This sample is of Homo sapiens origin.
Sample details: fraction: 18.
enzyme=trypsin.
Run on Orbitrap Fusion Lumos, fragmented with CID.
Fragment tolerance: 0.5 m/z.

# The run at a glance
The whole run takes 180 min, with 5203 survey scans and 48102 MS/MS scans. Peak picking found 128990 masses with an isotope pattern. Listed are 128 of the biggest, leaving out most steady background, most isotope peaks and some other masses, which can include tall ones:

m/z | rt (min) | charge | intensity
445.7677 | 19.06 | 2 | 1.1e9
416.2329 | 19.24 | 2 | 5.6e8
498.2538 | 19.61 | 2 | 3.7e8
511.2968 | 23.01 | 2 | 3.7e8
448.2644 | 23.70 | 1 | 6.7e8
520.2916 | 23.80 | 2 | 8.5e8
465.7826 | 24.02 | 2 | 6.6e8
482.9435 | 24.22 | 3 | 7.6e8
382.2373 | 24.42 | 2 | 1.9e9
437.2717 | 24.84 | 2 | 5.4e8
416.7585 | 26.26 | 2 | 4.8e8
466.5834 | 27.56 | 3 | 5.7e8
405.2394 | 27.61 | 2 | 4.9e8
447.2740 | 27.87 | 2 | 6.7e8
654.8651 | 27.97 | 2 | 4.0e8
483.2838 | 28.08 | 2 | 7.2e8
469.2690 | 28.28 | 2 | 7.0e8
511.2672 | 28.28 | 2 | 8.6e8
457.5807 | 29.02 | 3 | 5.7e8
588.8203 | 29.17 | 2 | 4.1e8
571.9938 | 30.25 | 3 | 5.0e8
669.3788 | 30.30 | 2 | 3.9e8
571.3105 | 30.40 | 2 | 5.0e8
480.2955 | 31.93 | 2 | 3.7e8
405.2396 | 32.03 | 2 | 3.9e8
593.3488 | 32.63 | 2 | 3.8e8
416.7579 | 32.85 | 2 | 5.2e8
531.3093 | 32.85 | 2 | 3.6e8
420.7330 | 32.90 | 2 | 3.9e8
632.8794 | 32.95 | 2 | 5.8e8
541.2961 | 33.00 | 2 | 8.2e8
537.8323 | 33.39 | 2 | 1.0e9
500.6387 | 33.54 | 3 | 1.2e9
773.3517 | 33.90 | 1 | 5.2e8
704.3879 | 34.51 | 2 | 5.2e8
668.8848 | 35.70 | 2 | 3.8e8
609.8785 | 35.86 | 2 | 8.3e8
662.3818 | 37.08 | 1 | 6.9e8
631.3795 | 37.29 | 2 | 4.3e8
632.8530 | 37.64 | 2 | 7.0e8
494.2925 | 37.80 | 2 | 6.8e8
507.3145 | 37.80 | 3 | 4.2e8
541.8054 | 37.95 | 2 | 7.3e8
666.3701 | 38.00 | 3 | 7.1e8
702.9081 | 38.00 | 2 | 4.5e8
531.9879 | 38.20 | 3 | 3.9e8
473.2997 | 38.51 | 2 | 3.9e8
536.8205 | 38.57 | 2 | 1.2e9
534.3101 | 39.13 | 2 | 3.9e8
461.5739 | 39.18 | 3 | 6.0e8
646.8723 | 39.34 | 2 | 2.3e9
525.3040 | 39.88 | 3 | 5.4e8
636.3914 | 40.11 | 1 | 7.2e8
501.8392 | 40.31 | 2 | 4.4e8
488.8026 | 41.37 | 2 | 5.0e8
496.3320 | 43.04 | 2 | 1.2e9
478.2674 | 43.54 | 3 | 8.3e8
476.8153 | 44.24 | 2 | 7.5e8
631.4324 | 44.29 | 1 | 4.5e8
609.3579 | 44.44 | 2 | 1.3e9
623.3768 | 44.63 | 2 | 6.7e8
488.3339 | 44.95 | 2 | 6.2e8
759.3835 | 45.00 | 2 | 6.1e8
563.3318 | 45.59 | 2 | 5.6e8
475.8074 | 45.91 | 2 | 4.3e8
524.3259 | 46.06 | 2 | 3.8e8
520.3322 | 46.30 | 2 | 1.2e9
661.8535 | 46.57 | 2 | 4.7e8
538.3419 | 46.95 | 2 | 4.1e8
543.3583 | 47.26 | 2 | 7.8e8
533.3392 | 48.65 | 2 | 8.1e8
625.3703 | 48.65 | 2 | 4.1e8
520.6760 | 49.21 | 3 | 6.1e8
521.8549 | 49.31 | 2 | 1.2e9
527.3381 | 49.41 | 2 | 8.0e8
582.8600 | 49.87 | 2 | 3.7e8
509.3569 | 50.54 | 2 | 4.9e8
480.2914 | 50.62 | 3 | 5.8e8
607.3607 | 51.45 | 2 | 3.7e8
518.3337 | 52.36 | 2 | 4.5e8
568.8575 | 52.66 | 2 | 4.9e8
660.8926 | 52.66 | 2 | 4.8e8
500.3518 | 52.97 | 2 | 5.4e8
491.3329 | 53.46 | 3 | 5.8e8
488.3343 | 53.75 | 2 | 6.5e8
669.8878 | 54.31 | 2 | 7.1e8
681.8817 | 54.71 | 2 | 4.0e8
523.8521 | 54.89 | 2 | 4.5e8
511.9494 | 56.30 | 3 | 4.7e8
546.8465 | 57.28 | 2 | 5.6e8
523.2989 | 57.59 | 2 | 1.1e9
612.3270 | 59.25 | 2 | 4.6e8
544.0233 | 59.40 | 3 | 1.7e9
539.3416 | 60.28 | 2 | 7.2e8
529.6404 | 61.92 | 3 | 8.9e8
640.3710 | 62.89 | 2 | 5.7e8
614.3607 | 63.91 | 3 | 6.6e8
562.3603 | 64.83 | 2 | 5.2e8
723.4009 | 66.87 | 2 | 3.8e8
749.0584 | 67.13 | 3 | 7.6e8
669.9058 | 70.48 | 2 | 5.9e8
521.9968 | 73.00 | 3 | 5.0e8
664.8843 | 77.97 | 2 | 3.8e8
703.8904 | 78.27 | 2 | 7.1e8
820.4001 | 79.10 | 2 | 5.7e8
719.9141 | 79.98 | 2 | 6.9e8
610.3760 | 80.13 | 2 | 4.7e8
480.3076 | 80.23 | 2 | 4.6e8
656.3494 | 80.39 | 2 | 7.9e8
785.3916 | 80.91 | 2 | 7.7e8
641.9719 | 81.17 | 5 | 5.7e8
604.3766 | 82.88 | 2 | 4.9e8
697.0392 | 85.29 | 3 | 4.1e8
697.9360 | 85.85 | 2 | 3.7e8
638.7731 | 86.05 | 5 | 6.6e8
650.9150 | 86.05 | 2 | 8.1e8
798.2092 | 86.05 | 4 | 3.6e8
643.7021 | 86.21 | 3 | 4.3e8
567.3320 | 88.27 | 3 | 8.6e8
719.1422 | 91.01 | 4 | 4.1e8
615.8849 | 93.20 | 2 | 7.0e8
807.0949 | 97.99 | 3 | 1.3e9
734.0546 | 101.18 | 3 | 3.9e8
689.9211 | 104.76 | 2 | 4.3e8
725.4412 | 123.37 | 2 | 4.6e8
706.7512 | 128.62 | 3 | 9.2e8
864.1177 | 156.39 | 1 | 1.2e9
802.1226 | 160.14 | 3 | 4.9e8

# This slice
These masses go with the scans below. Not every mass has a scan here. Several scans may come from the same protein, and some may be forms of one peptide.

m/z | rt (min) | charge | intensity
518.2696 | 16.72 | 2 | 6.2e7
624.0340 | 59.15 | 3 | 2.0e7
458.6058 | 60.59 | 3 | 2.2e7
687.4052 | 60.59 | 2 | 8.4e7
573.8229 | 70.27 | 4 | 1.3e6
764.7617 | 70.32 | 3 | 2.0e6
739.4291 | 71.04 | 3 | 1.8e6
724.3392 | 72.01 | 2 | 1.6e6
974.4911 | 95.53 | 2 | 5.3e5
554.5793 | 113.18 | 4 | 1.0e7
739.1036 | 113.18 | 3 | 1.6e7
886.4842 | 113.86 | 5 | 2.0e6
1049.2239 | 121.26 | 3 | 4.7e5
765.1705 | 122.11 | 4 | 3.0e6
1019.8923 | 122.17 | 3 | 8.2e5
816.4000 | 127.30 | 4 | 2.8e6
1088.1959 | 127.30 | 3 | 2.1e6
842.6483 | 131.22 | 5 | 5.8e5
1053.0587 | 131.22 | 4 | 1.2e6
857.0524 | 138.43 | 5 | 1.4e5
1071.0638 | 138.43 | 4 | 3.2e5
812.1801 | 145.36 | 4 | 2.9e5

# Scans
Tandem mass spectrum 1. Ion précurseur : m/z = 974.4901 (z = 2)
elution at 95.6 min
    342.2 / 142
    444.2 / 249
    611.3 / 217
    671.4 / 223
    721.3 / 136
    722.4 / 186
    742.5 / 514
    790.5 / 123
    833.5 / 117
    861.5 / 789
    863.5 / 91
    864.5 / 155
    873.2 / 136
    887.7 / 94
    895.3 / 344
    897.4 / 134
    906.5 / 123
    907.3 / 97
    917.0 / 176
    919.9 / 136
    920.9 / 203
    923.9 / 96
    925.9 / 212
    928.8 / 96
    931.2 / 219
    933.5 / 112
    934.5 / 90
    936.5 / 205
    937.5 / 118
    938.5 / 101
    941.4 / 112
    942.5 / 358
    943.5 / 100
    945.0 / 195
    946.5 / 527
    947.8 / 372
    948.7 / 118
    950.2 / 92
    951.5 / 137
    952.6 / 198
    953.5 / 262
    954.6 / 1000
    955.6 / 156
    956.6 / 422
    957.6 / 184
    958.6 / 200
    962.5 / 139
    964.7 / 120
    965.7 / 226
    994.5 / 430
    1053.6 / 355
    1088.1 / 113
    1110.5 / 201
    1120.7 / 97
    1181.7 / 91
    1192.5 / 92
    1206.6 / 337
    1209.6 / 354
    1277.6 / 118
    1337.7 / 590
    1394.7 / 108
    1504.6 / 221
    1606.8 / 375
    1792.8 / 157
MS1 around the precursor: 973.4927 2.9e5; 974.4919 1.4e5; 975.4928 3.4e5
Marked peaks: y2 at 342.2, y5 at 611.3, y8 at 895.3, y9 at 994.5, y11 at 1206.6, y12 at 1277.6, b2 at 444.2, b4 at 671.4, b5 at 742.5, b7 at 954.6, b8 at 1053.6, b10 at 1209.6, b11 at 1337.7, b12 at 1394.7, b14 at 1606.8, b15 at 1792.8, y6-H2O at 721.3, y6-NH3 at 722.4, b7-H2O at 936.5, a10 at 1181.7, prec-H2O 2+ at 965.7, b7 13C at 955.6
Top hit: (tmt)-VDINAPDVGVQGPDWH
Probability correct: 99%

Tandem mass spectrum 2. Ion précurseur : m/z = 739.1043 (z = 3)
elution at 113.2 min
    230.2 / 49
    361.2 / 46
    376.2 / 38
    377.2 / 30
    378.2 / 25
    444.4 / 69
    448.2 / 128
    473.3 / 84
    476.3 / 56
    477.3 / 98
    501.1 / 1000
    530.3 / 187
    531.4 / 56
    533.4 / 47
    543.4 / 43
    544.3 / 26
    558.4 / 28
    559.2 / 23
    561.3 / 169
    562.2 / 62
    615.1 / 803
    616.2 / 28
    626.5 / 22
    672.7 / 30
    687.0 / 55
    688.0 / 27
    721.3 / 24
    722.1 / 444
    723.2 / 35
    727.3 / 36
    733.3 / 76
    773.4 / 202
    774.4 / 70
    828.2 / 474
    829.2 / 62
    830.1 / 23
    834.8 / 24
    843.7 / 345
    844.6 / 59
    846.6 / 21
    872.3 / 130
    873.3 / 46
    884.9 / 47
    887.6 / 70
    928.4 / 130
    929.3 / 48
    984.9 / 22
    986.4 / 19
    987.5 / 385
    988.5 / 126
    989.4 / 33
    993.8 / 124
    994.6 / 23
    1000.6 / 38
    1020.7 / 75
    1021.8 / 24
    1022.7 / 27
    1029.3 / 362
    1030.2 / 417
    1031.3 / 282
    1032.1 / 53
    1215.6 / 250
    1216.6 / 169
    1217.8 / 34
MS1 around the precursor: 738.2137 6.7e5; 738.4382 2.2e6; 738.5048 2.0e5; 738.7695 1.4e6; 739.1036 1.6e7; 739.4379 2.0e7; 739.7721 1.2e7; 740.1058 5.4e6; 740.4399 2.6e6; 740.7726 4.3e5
Marked peaks: y1 at 376.2, y2 at 473.3, y3 at 530.3, y4 at 887.6, y4 2+ at 444.4, y5 at 1000.6, y5 2+ at 501.1, y6 2+ at 558.4, y7 2+ at 615.1, y9 2+ at 722.1, y11 2+ at 828.2, y13 2+ at 928.4, b1 at 361.2, b2 at 448.2, b3 at 561.3, b5 at 773.4, b7 at 987.5, b9 at 1215.6, b11 2+ at 843.7, b12 2+ at 872.3, a3 at 533.4, y3 13C at 531.4, b3 13C at 562.2, b5 13C at 774.4, b7 13C at 988.5, b9 13C at 1216.6
Top hit: (tmt)-MSLPDVDLDLK(tmt)GPK(tmt)
Probability correct: 99%

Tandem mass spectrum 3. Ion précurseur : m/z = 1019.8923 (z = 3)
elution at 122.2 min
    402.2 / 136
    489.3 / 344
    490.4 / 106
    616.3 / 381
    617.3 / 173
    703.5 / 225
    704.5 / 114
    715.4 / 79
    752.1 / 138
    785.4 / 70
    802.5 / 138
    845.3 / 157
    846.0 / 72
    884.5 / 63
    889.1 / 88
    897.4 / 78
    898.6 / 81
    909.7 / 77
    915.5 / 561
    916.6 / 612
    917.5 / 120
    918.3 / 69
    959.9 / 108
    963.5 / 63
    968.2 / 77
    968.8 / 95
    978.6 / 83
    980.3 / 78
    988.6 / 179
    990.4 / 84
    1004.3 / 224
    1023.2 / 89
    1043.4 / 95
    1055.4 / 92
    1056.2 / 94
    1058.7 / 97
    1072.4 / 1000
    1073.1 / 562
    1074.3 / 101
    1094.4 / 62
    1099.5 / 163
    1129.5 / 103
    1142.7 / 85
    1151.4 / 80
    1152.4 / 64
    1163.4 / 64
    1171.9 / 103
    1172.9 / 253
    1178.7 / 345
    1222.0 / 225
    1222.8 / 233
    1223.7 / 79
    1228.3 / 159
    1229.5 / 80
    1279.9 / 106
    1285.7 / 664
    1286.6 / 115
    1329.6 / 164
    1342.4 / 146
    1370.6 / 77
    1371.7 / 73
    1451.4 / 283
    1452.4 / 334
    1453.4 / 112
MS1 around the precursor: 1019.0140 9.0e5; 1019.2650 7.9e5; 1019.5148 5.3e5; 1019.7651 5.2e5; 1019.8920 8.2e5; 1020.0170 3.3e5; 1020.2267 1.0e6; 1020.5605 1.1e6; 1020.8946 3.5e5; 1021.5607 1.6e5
Marked peaks: y2 at 489.3, y4 at 703.5, y9 2+ at 752.1, y11 2+ at 845.3, y12 2+ at 909.7, y18 2+ at 1222.0, b2 at 402.2, b4 at 616.3, b5 at 715.4, b6 at 802.5, b6-NH3 at 785.4, y6 or b7 at 915.5, y15 2+ or b16 2+ at 1072.4, y2 13C at 490.4, b4 13C at 617.3, y4 13C at 704.5
Top hit: (tmt)-GDVDVSLPEVEGEMK(tmt)VPDVDIK(tmt)
Probability correct: 99%

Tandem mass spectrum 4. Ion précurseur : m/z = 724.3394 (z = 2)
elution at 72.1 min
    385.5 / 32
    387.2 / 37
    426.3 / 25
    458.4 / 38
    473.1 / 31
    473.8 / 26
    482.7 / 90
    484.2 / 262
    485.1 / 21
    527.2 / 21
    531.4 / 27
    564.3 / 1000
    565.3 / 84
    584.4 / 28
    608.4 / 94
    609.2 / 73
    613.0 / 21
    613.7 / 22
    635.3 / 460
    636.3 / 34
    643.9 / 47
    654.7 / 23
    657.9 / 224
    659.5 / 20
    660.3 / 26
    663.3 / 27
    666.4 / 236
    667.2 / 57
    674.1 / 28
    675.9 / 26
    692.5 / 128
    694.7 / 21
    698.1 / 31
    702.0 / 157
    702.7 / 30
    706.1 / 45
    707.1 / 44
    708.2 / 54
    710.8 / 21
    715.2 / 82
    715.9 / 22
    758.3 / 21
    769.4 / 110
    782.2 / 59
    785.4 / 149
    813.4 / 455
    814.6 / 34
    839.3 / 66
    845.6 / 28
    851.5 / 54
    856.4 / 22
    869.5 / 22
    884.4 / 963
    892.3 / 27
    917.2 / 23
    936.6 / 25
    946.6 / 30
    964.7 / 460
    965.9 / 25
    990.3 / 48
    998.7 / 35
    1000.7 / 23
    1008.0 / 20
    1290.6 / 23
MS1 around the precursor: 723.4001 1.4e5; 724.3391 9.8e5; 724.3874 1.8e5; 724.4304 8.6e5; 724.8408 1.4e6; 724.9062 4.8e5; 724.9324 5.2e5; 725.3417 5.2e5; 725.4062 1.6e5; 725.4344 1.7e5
Marked peaks: y4 at 564.3, y5 at 635.3, y7 at 839.3, y8 at 990.3, b2 at 458.4, b4 at 666.4, b5 at 813.4, b6 at 884.4, a5 at 785.4, a6 at 856.4, prec-H2O 2+ at 715.2, y4 13C at 565.3, y5 13C at 636.3, b4 13C at 667.2
Top hit: (tmt)-EVC(triox)GFAPYER
Probability correct: 90%

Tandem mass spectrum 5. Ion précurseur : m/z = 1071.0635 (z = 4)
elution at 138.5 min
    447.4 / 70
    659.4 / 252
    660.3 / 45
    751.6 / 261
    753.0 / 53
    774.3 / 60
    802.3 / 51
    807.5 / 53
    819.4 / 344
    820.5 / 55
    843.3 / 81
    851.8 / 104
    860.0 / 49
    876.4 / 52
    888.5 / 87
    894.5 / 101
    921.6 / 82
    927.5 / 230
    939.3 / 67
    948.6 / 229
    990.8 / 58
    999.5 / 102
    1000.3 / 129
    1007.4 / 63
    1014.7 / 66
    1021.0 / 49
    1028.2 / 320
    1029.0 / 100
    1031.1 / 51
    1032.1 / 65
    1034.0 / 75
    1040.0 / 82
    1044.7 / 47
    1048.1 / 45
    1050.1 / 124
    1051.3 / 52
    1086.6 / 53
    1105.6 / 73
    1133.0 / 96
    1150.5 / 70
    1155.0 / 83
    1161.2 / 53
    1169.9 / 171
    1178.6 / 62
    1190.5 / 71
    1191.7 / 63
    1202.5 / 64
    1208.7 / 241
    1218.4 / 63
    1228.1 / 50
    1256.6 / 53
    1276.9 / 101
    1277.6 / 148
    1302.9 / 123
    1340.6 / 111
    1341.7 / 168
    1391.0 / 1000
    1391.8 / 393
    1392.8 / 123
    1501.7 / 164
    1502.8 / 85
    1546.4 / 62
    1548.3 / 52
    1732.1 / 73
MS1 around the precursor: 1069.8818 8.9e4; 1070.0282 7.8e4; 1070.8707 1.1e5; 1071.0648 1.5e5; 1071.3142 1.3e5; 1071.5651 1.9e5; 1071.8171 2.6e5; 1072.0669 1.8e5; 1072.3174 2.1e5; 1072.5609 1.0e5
Marked peaks: y2 at 447.4, y4 at 659.4, y5 at 819.4, y6 at 948.6, y8 at 1190.5, y11 at 1501.7, y11 2+ at 751.6, b15 2+ at 999.5, b16 2+ at 1028.2, b19 2+ at 1169.9, b21 2+ at 1276.9, b23 2+ at 1391.0, b26 2+ at 1546.4, y4 13C at 660.3, y5 13C at 820.5, y8 13C at 1191.7, y11 13C at 1502.8
Top hit: (tmt)-GDVDVSLPK(tmt)LEGDLTGPSVDVEVPDVELEC(cam)PDAK(tmt)
Probability correct: 90%

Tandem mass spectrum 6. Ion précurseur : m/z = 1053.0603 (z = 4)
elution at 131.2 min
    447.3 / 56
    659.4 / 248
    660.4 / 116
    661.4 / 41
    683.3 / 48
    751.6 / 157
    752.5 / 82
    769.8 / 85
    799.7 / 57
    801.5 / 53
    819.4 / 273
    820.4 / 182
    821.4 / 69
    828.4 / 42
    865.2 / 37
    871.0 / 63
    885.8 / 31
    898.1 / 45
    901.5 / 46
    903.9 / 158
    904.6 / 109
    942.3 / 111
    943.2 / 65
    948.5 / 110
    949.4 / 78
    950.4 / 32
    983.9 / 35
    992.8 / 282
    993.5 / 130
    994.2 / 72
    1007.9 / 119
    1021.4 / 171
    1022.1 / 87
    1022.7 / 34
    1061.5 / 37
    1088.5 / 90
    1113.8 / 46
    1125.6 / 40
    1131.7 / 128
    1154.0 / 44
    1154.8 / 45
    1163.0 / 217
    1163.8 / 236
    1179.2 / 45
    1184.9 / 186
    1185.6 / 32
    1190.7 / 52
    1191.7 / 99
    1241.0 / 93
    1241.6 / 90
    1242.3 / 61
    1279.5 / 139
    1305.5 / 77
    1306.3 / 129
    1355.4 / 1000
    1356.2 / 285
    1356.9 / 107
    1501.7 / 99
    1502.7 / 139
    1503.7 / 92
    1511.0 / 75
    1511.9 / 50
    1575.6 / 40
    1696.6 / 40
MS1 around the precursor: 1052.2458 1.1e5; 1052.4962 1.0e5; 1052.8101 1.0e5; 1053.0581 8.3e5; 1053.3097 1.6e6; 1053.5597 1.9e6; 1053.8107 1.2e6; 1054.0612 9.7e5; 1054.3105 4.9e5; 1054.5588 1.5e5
Marked peaks: y2 at 447.3, y4 at 659.4, y5 at 819.4, y6 at 948.5, y7 at 1061.5, y8 at 1190.7, y11 at 1501.7, y11 2+ at 751.6, b7 at 901.5, b11 2+ at 799.7, b14 2+ at 942.3, b16 2+ at 1021.4, b19 2+ at 1163.0, b21 2+ at 1241.0, b22 2+ at 1305.5, b15 2+ or y16 2+ at 992.8, y4 13C at 660.4, y5 13C at 820.4, y6 13C at 949.4
Top hit: (tmt)-GDVDVSVPK(tmt)LEGDLTGPSVGVEVPDVELEC(cam)PDAK(tmt)
Probability correct: 99%

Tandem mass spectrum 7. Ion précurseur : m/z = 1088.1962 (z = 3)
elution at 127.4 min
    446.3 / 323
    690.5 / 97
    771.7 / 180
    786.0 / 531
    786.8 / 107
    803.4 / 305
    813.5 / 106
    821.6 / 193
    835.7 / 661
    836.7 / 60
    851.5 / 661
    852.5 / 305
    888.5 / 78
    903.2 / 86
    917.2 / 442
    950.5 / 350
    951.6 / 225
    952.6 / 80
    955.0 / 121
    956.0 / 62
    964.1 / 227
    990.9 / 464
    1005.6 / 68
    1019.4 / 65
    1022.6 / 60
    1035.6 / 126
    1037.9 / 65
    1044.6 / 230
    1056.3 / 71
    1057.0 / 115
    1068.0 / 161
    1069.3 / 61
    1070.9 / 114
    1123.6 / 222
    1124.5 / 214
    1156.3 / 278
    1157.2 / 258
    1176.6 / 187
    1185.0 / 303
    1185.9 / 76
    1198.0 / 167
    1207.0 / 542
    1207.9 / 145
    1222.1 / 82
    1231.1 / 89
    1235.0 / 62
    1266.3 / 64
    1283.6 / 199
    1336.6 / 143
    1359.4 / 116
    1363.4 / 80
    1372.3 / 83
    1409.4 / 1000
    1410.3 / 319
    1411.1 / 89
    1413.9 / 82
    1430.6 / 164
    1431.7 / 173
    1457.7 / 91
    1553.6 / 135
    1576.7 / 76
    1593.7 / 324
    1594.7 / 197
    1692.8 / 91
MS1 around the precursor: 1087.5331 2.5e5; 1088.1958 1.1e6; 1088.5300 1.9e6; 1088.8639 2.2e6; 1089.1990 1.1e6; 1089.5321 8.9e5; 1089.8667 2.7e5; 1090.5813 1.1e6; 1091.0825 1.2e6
Marked peaks: y6 at 851.5, y9 at 1123.6, y10 at 1283.6, y11 at 1430.6, y12 at 1593.7, y13 at 1692.8, y15 2+ at 964.1, y18 3+ at 771.7, y22 2+ at 1409.4, b2 at 446.3, b5 at 803.4, b6 at 950.5, b8 at 1176.6, b9 at 1336.6, b11 2+ at 786.0, b12 2+ at 835.7, b13 2+ at 917.2, b14 2+ at 990.9, b15 2+ at 1070.9, b17 2+ at 1156.3, b18 2+ at 1207.0, b21 2+ at 1372.3, y12-NH3 at 1576.7, y15-H2O 2+ at 955.0, y23-H2O 2+ at 1457.7, b4 or y16-H2O 3+ at 690.5, b18-NH3 2+ or b18-H2O 2+ at 1198.0, y6 13C at 852.5, b6 13C at 951.6, y11 13C at 1431.7, y12 13C at 1594.7
Top hit: (tmt)-TDPFIFPEC(cam)PHVYFC(cam)GNTPSFGSK(tmt)
Probability correct: 99%

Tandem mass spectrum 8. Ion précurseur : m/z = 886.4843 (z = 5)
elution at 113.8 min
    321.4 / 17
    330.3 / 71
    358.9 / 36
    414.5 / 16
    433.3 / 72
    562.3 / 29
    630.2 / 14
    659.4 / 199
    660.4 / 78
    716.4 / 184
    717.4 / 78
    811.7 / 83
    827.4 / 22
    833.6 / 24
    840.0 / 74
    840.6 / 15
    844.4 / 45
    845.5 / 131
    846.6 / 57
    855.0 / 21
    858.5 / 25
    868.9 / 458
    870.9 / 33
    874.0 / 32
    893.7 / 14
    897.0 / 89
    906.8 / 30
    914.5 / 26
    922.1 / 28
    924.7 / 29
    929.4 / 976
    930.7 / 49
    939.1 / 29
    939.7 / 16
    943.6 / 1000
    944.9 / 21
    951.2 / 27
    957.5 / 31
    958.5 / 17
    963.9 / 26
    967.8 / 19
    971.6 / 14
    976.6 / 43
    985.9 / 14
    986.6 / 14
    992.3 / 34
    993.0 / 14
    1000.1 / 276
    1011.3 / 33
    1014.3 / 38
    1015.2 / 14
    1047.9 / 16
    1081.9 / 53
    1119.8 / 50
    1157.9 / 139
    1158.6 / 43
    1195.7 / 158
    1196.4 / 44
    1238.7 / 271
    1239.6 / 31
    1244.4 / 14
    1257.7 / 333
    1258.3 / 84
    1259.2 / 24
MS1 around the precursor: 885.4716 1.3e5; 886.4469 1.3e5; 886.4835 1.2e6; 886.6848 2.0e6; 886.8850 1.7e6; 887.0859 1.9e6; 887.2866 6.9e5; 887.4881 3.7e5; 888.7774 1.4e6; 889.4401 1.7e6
Marked peaks: y2 at 433.3, y3 at 562.3, y4 at 659.4, y4 2+ at 330.3, y5 at 716.4, y5 2+ at 358.9, y6 at 845.5, b6 at 844.4, b7 at 943.6, b27 3+ at 1157.9, b29 3+ at 1238.7, b30 3+ at 1257.7, b11-H2O 2+ at 811.7, y28 3+ or b28 3+ at 1195.7, y4 13C at 660.4, y5 13C at 717.4, y6 13C at 846.6
Top hit: (tmt)-GEVDVDVPK(tmt)LEGDLK(tmt)GPHVDVSGPDIDIEGPEGK(tmt)
Probability correct: 98%

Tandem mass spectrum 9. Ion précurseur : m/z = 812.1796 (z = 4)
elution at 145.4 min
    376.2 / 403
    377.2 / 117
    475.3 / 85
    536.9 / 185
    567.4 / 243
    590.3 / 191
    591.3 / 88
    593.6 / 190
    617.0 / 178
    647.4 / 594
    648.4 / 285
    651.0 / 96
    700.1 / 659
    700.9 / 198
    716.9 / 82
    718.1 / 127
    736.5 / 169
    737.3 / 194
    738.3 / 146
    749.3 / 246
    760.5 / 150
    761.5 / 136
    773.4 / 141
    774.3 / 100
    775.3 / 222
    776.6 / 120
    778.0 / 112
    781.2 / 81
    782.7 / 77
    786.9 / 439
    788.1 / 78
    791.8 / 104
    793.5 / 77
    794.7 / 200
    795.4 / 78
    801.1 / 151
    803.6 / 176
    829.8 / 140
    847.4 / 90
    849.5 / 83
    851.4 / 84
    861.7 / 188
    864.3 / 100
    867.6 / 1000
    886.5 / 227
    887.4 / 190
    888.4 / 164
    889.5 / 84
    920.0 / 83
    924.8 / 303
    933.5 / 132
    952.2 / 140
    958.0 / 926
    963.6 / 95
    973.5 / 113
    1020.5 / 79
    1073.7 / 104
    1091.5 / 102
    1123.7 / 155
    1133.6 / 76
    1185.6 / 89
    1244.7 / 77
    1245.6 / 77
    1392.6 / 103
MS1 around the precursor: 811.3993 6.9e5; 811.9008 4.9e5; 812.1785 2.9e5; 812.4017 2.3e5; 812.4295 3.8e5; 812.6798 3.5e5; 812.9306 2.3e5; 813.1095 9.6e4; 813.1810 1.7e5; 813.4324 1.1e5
Marked peaks: none made
Top hit: no confident match

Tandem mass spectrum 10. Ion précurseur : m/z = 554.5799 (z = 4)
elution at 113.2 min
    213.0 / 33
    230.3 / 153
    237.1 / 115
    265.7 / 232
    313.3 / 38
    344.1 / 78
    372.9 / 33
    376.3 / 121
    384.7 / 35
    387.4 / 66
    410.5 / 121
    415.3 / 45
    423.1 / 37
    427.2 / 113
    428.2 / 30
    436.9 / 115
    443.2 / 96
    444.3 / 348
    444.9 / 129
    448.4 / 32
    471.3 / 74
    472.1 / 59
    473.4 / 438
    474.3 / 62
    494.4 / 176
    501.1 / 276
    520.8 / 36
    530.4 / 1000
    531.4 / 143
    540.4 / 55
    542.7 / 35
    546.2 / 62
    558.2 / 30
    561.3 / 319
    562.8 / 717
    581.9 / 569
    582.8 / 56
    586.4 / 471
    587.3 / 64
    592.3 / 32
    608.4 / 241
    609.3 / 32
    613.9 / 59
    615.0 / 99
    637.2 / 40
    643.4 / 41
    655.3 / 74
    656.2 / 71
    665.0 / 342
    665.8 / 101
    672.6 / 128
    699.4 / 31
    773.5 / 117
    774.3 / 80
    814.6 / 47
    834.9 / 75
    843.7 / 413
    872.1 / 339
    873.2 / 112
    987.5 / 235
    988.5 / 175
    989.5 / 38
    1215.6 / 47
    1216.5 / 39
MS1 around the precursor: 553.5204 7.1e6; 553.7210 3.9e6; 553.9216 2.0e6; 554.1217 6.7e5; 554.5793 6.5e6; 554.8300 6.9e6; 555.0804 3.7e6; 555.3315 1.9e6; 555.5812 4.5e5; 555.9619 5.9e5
Same neutral mass as scan 2, in a different charge state and at about the same time. Recurring here: that scan's b11 2+, b12 2+, y1, y2, y3, y4 2+, y5 2+ and y7 2+.
Marked peaks: y1 at 376.3, y2 at 473.4, y2 2+ at 237.1, y3 at 530.4, y3 2+ at 265.7, y4 2+ at 444.3, y5 2+ at 501.1, y7 2+ at 615.0, y7 3+ at 410.5, y8 2+ at 672.6, b3 at 561.3, b5 at 773.5, b6 2+ at 436.9, b7 at 987.5, b7 2+ at 494.4, b9 at 1215.6, b9 2+ at 608.4, b10 2+ at 665.0, b11 2+ at 843.7, b12 2+ at 872.1, y2 13C at 474.3, y3 13C at 531.4, b7 13C at 988.5, b9 13C at 1216.5
Top hit: (tmt)-MSLPDVDLDLK(tmt)GPK(tmt)
Probability correct: 99%

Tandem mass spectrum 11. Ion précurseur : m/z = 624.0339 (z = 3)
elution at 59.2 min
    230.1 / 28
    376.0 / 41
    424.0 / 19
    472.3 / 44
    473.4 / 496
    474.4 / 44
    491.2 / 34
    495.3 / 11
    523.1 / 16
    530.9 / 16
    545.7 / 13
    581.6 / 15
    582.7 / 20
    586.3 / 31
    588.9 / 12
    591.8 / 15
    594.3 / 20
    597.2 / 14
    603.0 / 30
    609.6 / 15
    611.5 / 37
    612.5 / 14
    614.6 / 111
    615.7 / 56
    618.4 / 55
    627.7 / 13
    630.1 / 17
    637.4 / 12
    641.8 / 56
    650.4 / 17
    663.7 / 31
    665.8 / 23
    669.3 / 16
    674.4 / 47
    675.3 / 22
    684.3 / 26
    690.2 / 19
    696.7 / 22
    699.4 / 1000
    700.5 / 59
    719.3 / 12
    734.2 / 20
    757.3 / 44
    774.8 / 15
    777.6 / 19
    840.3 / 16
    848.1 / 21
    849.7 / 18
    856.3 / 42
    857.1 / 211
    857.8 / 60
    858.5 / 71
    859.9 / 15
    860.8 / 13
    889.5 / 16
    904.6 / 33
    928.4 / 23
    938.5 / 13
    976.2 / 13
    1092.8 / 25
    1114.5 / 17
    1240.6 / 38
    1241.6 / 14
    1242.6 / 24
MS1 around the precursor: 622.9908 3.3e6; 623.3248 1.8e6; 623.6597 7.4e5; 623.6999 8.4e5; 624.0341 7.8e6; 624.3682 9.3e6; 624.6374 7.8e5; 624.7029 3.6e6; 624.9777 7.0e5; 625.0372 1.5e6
Marked peaks: none made
Top hit: not identified

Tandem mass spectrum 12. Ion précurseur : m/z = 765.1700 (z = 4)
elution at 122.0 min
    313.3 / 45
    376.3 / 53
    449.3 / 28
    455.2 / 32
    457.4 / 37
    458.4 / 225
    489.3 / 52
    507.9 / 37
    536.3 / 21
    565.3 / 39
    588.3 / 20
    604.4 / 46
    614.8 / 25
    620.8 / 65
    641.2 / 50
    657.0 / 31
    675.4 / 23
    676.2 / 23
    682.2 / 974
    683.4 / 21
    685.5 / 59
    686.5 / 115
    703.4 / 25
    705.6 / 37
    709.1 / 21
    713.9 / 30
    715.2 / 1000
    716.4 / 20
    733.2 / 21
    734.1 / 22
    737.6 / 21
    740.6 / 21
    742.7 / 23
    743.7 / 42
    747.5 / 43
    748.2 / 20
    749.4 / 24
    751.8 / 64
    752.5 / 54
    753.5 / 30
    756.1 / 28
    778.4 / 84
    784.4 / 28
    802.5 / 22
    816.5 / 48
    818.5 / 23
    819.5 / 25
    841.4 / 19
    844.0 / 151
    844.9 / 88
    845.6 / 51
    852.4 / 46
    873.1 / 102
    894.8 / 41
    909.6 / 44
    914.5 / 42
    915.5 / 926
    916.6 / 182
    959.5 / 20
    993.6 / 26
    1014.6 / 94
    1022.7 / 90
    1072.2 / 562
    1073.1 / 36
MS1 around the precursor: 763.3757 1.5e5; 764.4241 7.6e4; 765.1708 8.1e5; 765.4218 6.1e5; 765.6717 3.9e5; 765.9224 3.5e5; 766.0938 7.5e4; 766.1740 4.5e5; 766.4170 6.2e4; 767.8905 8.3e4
Same neutral mass as scan 3, in a different charge state and at about the same time. Recurring here: that scan's b6, y2, y4 and y12 2+.
Marked peaks: y1 at 376.3, y2 at 489.3, y3 at 604.4, y4 at 703.4, y5 at 818.5, y7 at 1014.6, y12 2+ at 909.6, b6 at 802.5, b12 2+ at 713.9, b13 2+ at 778.4, b14 2+ at 844.0, b15 2+ at 1022.7, b6-H2O at 784.4, y6 2+ or b7 2+ at 458.4, y4-NH3 or y8 2+ at 686.5, y6 or b7 at 915.5, b16 2+ or y15 2+ at 1072.2
Top hit: (tmt)-GDVDVSLPEVEGEMK(tmt)VPDVDIK(tmt)
Probability correct: 99%

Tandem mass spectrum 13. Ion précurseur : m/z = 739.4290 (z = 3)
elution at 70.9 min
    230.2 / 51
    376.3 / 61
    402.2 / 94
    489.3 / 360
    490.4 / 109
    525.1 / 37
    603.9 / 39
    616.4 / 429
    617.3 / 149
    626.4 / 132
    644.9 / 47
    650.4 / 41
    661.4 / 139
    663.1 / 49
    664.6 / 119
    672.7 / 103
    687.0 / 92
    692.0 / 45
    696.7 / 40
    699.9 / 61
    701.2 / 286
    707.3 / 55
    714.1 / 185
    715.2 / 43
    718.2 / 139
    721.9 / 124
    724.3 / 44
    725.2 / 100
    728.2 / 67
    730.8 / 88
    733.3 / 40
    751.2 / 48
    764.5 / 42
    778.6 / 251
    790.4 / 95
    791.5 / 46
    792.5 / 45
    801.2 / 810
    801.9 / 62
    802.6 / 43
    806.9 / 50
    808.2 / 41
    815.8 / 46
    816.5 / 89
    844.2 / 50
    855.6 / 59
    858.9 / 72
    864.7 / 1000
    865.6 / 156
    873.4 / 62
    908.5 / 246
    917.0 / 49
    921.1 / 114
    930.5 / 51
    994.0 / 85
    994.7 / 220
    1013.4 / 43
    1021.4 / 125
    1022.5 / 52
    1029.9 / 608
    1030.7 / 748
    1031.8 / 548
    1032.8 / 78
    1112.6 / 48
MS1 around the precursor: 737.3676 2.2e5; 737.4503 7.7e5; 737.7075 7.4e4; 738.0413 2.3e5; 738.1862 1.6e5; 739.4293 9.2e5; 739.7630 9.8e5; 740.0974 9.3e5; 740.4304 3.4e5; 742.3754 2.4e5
Marked peaks: y1 at 376.3, y2 at 489.3, y4 at 661.4, y5 at 790.4, y8 2+ at 672.7, y9 2+ at 701.2, y11 2+ at 801.2, y13 2+ at 908.5, b2 at 402.2, b4 at 616.4, b6 at 816.5, b7 at 873.4, b9 2+ at 664.6, b10 2+ at 714.1, b11 2+ at 778.6, b12 2+ at 806.9, b13 2+ at 864.7, b14 2+ at 921.1, y2 13C at 490.4, b4 13C at 617.3, y5 13C at 791.5
Top hit: (tmt)-GDVDVTGPK(tmt)VEGDLK(tmt)
Probability correct: 99%

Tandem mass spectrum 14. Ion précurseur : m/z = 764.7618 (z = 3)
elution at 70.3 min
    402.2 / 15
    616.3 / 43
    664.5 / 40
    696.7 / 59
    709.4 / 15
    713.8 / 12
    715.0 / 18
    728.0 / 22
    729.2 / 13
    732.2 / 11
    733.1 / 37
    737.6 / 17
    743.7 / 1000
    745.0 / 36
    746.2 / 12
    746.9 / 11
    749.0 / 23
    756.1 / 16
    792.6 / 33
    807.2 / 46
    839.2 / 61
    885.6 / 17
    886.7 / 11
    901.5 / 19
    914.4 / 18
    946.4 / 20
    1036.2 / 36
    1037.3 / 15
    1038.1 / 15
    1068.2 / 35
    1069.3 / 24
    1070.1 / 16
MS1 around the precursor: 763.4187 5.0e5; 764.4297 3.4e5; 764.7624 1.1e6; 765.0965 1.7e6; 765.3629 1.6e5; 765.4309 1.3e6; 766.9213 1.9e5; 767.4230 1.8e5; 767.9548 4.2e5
Marked peaks: y8 2+ at 696.7, y11 2+ at 839.2, y13 2+ at 946.4, b4 at 616.3, b10 2+ at 728.0, b11 2+ at 792.6
Top hit: (tmt)-GDVDVSVPK(tmt)VEGEM(ox)K(tmt)
Probability correct: 90%

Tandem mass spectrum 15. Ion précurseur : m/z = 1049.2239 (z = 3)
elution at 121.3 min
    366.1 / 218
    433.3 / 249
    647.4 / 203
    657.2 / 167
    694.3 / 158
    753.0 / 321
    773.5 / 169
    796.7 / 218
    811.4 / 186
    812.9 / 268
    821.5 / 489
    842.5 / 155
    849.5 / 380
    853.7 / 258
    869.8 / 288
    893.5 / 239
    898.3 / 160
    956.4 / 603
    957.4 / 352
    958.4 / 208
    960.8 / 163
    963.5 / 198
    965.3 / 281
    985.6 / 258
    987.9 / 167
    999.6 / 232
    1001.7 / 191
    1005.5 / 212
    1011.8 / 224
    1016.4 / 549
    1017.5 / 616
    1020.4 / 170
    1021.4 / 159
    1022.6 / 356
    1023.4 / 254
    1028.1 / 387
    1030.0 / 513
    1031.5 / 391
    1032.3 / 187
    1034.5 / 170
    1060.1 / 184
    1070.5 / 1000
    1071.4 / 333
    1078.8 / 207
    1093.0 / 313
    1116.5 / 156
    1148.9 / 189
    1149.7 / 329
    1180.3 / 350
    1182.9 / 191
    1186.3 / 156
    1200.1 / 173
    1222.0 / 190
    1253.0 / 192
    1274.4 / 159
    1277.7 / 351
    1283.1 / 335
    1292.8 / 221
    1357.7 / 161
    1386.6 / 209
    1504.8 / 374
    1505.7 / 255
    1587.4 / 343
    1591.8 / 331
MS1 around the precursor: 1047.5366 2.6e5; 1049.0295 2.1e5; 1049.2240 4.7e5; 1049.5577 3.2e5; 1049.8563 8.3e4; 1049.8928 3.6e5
Marked peaks: y2 at 433.3, y4 at 647.4, y6 at 849.5, y12 at 1504.8, y12 2+ at 753.0, y13 at 1591.8, y13 2+ at 796.7, b7 at 1070.5, b13 2+ at 821.5, b14 2+ at 869.8, b15 2+ at 898.3, b16 2+ at 956.4, b18 2+ at 1093.0, b19 2+ at 1148.9, b13-NH3 2+ or b13-H2O 2+ at 812.9, b7 13C at 1071.4, y12 13C at 1505.7
Top hit: (tmt)-ELNFSHLPSNSVSPGDC(cam)LLTTTLGK(tmt)
Probability correct: 90%

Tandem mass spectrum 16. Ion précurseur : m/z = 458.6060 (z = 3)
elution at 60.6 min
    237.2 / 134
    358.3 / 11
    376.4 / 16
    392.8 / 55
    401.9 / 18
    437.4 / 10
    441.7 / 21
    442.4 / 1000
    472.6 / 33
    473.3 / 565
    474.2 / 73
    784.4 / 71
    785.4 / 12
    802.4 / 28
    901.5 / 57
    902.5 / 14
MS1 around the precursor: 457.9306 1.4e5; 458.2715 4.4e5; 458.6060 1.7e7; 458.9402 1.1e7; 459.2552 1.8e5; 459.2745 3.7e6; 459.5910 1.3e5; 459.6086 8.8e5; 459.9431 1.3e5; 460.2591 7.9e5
Marked peaks: y1 at 376.4, y2 at 473.3, y2 2+ at 237.2, b6 at 802.4, b7 at 901.5, y1-H2O at 358.3, b6-H2O at 784.4, b6-H2O 2+ at 392.8, b7-H2O 2+ at 442.4, y2 13C at 474.2, b6-H2O 13C at 785.4, b7 13C at 902.5
Top hit: (tmt)-GDVDVSVPK(tmt)
Probability correct: 99%

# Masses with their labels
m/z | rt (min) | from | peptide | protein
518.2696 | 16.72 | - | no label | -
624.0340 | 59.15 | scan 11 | no label | -
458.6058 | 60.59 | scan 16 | (tmt)-GDVDVSVPK(tmt) | AHNAK
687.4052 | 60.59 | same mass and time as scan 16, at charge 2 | (tmt)-GDVDVSVPK(tmt) | AHNAK
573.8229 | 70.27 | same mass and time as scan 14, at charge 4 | (tmt)-GDVDVSVPK(tmt)VEGEM(ox)K(tmt) | AHNAK
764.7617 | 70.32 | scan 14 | (tmt)-GDVDVSVPK(tmt)VEGEM(ox)K(tmt) | AHNAK
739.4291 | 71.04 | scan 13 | (tmt)-GDVDVTGPK(tmt)VEGDLK(tmt) | AHNAK
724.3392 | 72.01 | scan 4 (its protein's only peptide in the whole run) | (tmt)-EVC(triox)GFAPYER | RPL36 (rests on one peptide)
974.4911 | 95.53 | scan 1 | (tmt)-VDINAPDVGVQGPDWH | AHNAK
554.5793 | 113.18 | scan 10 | (tmt)-MSLPDVDLDLK(tmt)GPK(tmt) | AHNAK
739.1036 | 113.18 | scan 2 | (tmt)-MSLPDVDLDLK(tmt)GPK(tmt) | AHNAK
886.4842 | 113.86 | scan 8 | (tmt)-GEVDVDVPK(tmt)LEGDLK(tmt)GPHVDVSGPDIDIEGPEGK(tmt) | AHNAK
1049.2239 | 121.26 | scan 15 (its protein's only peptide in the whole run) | (tmt)-ELNFSHLPSNSVSPGDC(cam)LLTTTLGK(tmt) | BLM (rests on one peptide)
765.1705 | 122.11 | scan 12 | (tmt)-GDVDVSLPEVEGEMK(tmt)VPDVDIK(tmt) | AHNAK
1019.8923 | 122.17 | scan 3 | (tmt)-GDVDVSLPEVEGEMK(tmt)VPDVDIK(tmt) | AHNAK
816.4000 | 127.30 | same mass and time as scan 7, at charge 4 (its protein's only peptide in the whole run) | (tmt)-TDPFIFPEC(cam)PHVYFC(cam)GNTPSFGSK(tmt) | POLD2 (rests on one peptide)
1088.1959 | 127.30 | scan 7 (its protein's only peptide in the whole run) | (tmt)-TDPFIFPEC(cam)PHVYFC(cam)GNTPSFGSK(tmt) | POLD2 (rests on one peptide)
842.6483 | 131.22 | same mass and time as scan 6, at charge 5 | (tmt)-GDVDVSVPK(tmt)LEGDLTGPSVGVEVPDVELEC(cam)PDAK(tmt) | AHNAK
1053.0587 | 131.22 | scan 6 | (tmt)-GDVDVSVPK(tmt)LEGDLTGPSVGVEVPDVELEC(cam)PDAK(tmt) | AHNAK
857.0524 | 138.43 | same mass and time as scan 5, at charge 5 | (tmt)-GDVDVSLPK(tmt)LEGDLTGPSVDVEVPDVELEC(cam)PDAK(tmt) | AHNAK
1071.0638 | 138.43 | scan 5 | (tmt)-GDVDVSLPK(tmt)LEGDLTGPSVDVEVPDVELEC(cam)PDAK(tmt) | AHNAK
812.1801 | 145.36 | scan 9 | no label | -

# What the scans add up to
- Scans 1, 2, 3, 5, 6, 8, 10, 12, 13, 14 and 16: 9 peptides of Neuroblast differentiation-associated protein AHNAK (AHNAK, Q09666). These scans cover residues 1067-1080, 1211-1225, 1339-1360, 1938-1971, 2133-2166, 2402-2435, 2620-2635 and 2851-2865 of its 5890 residues.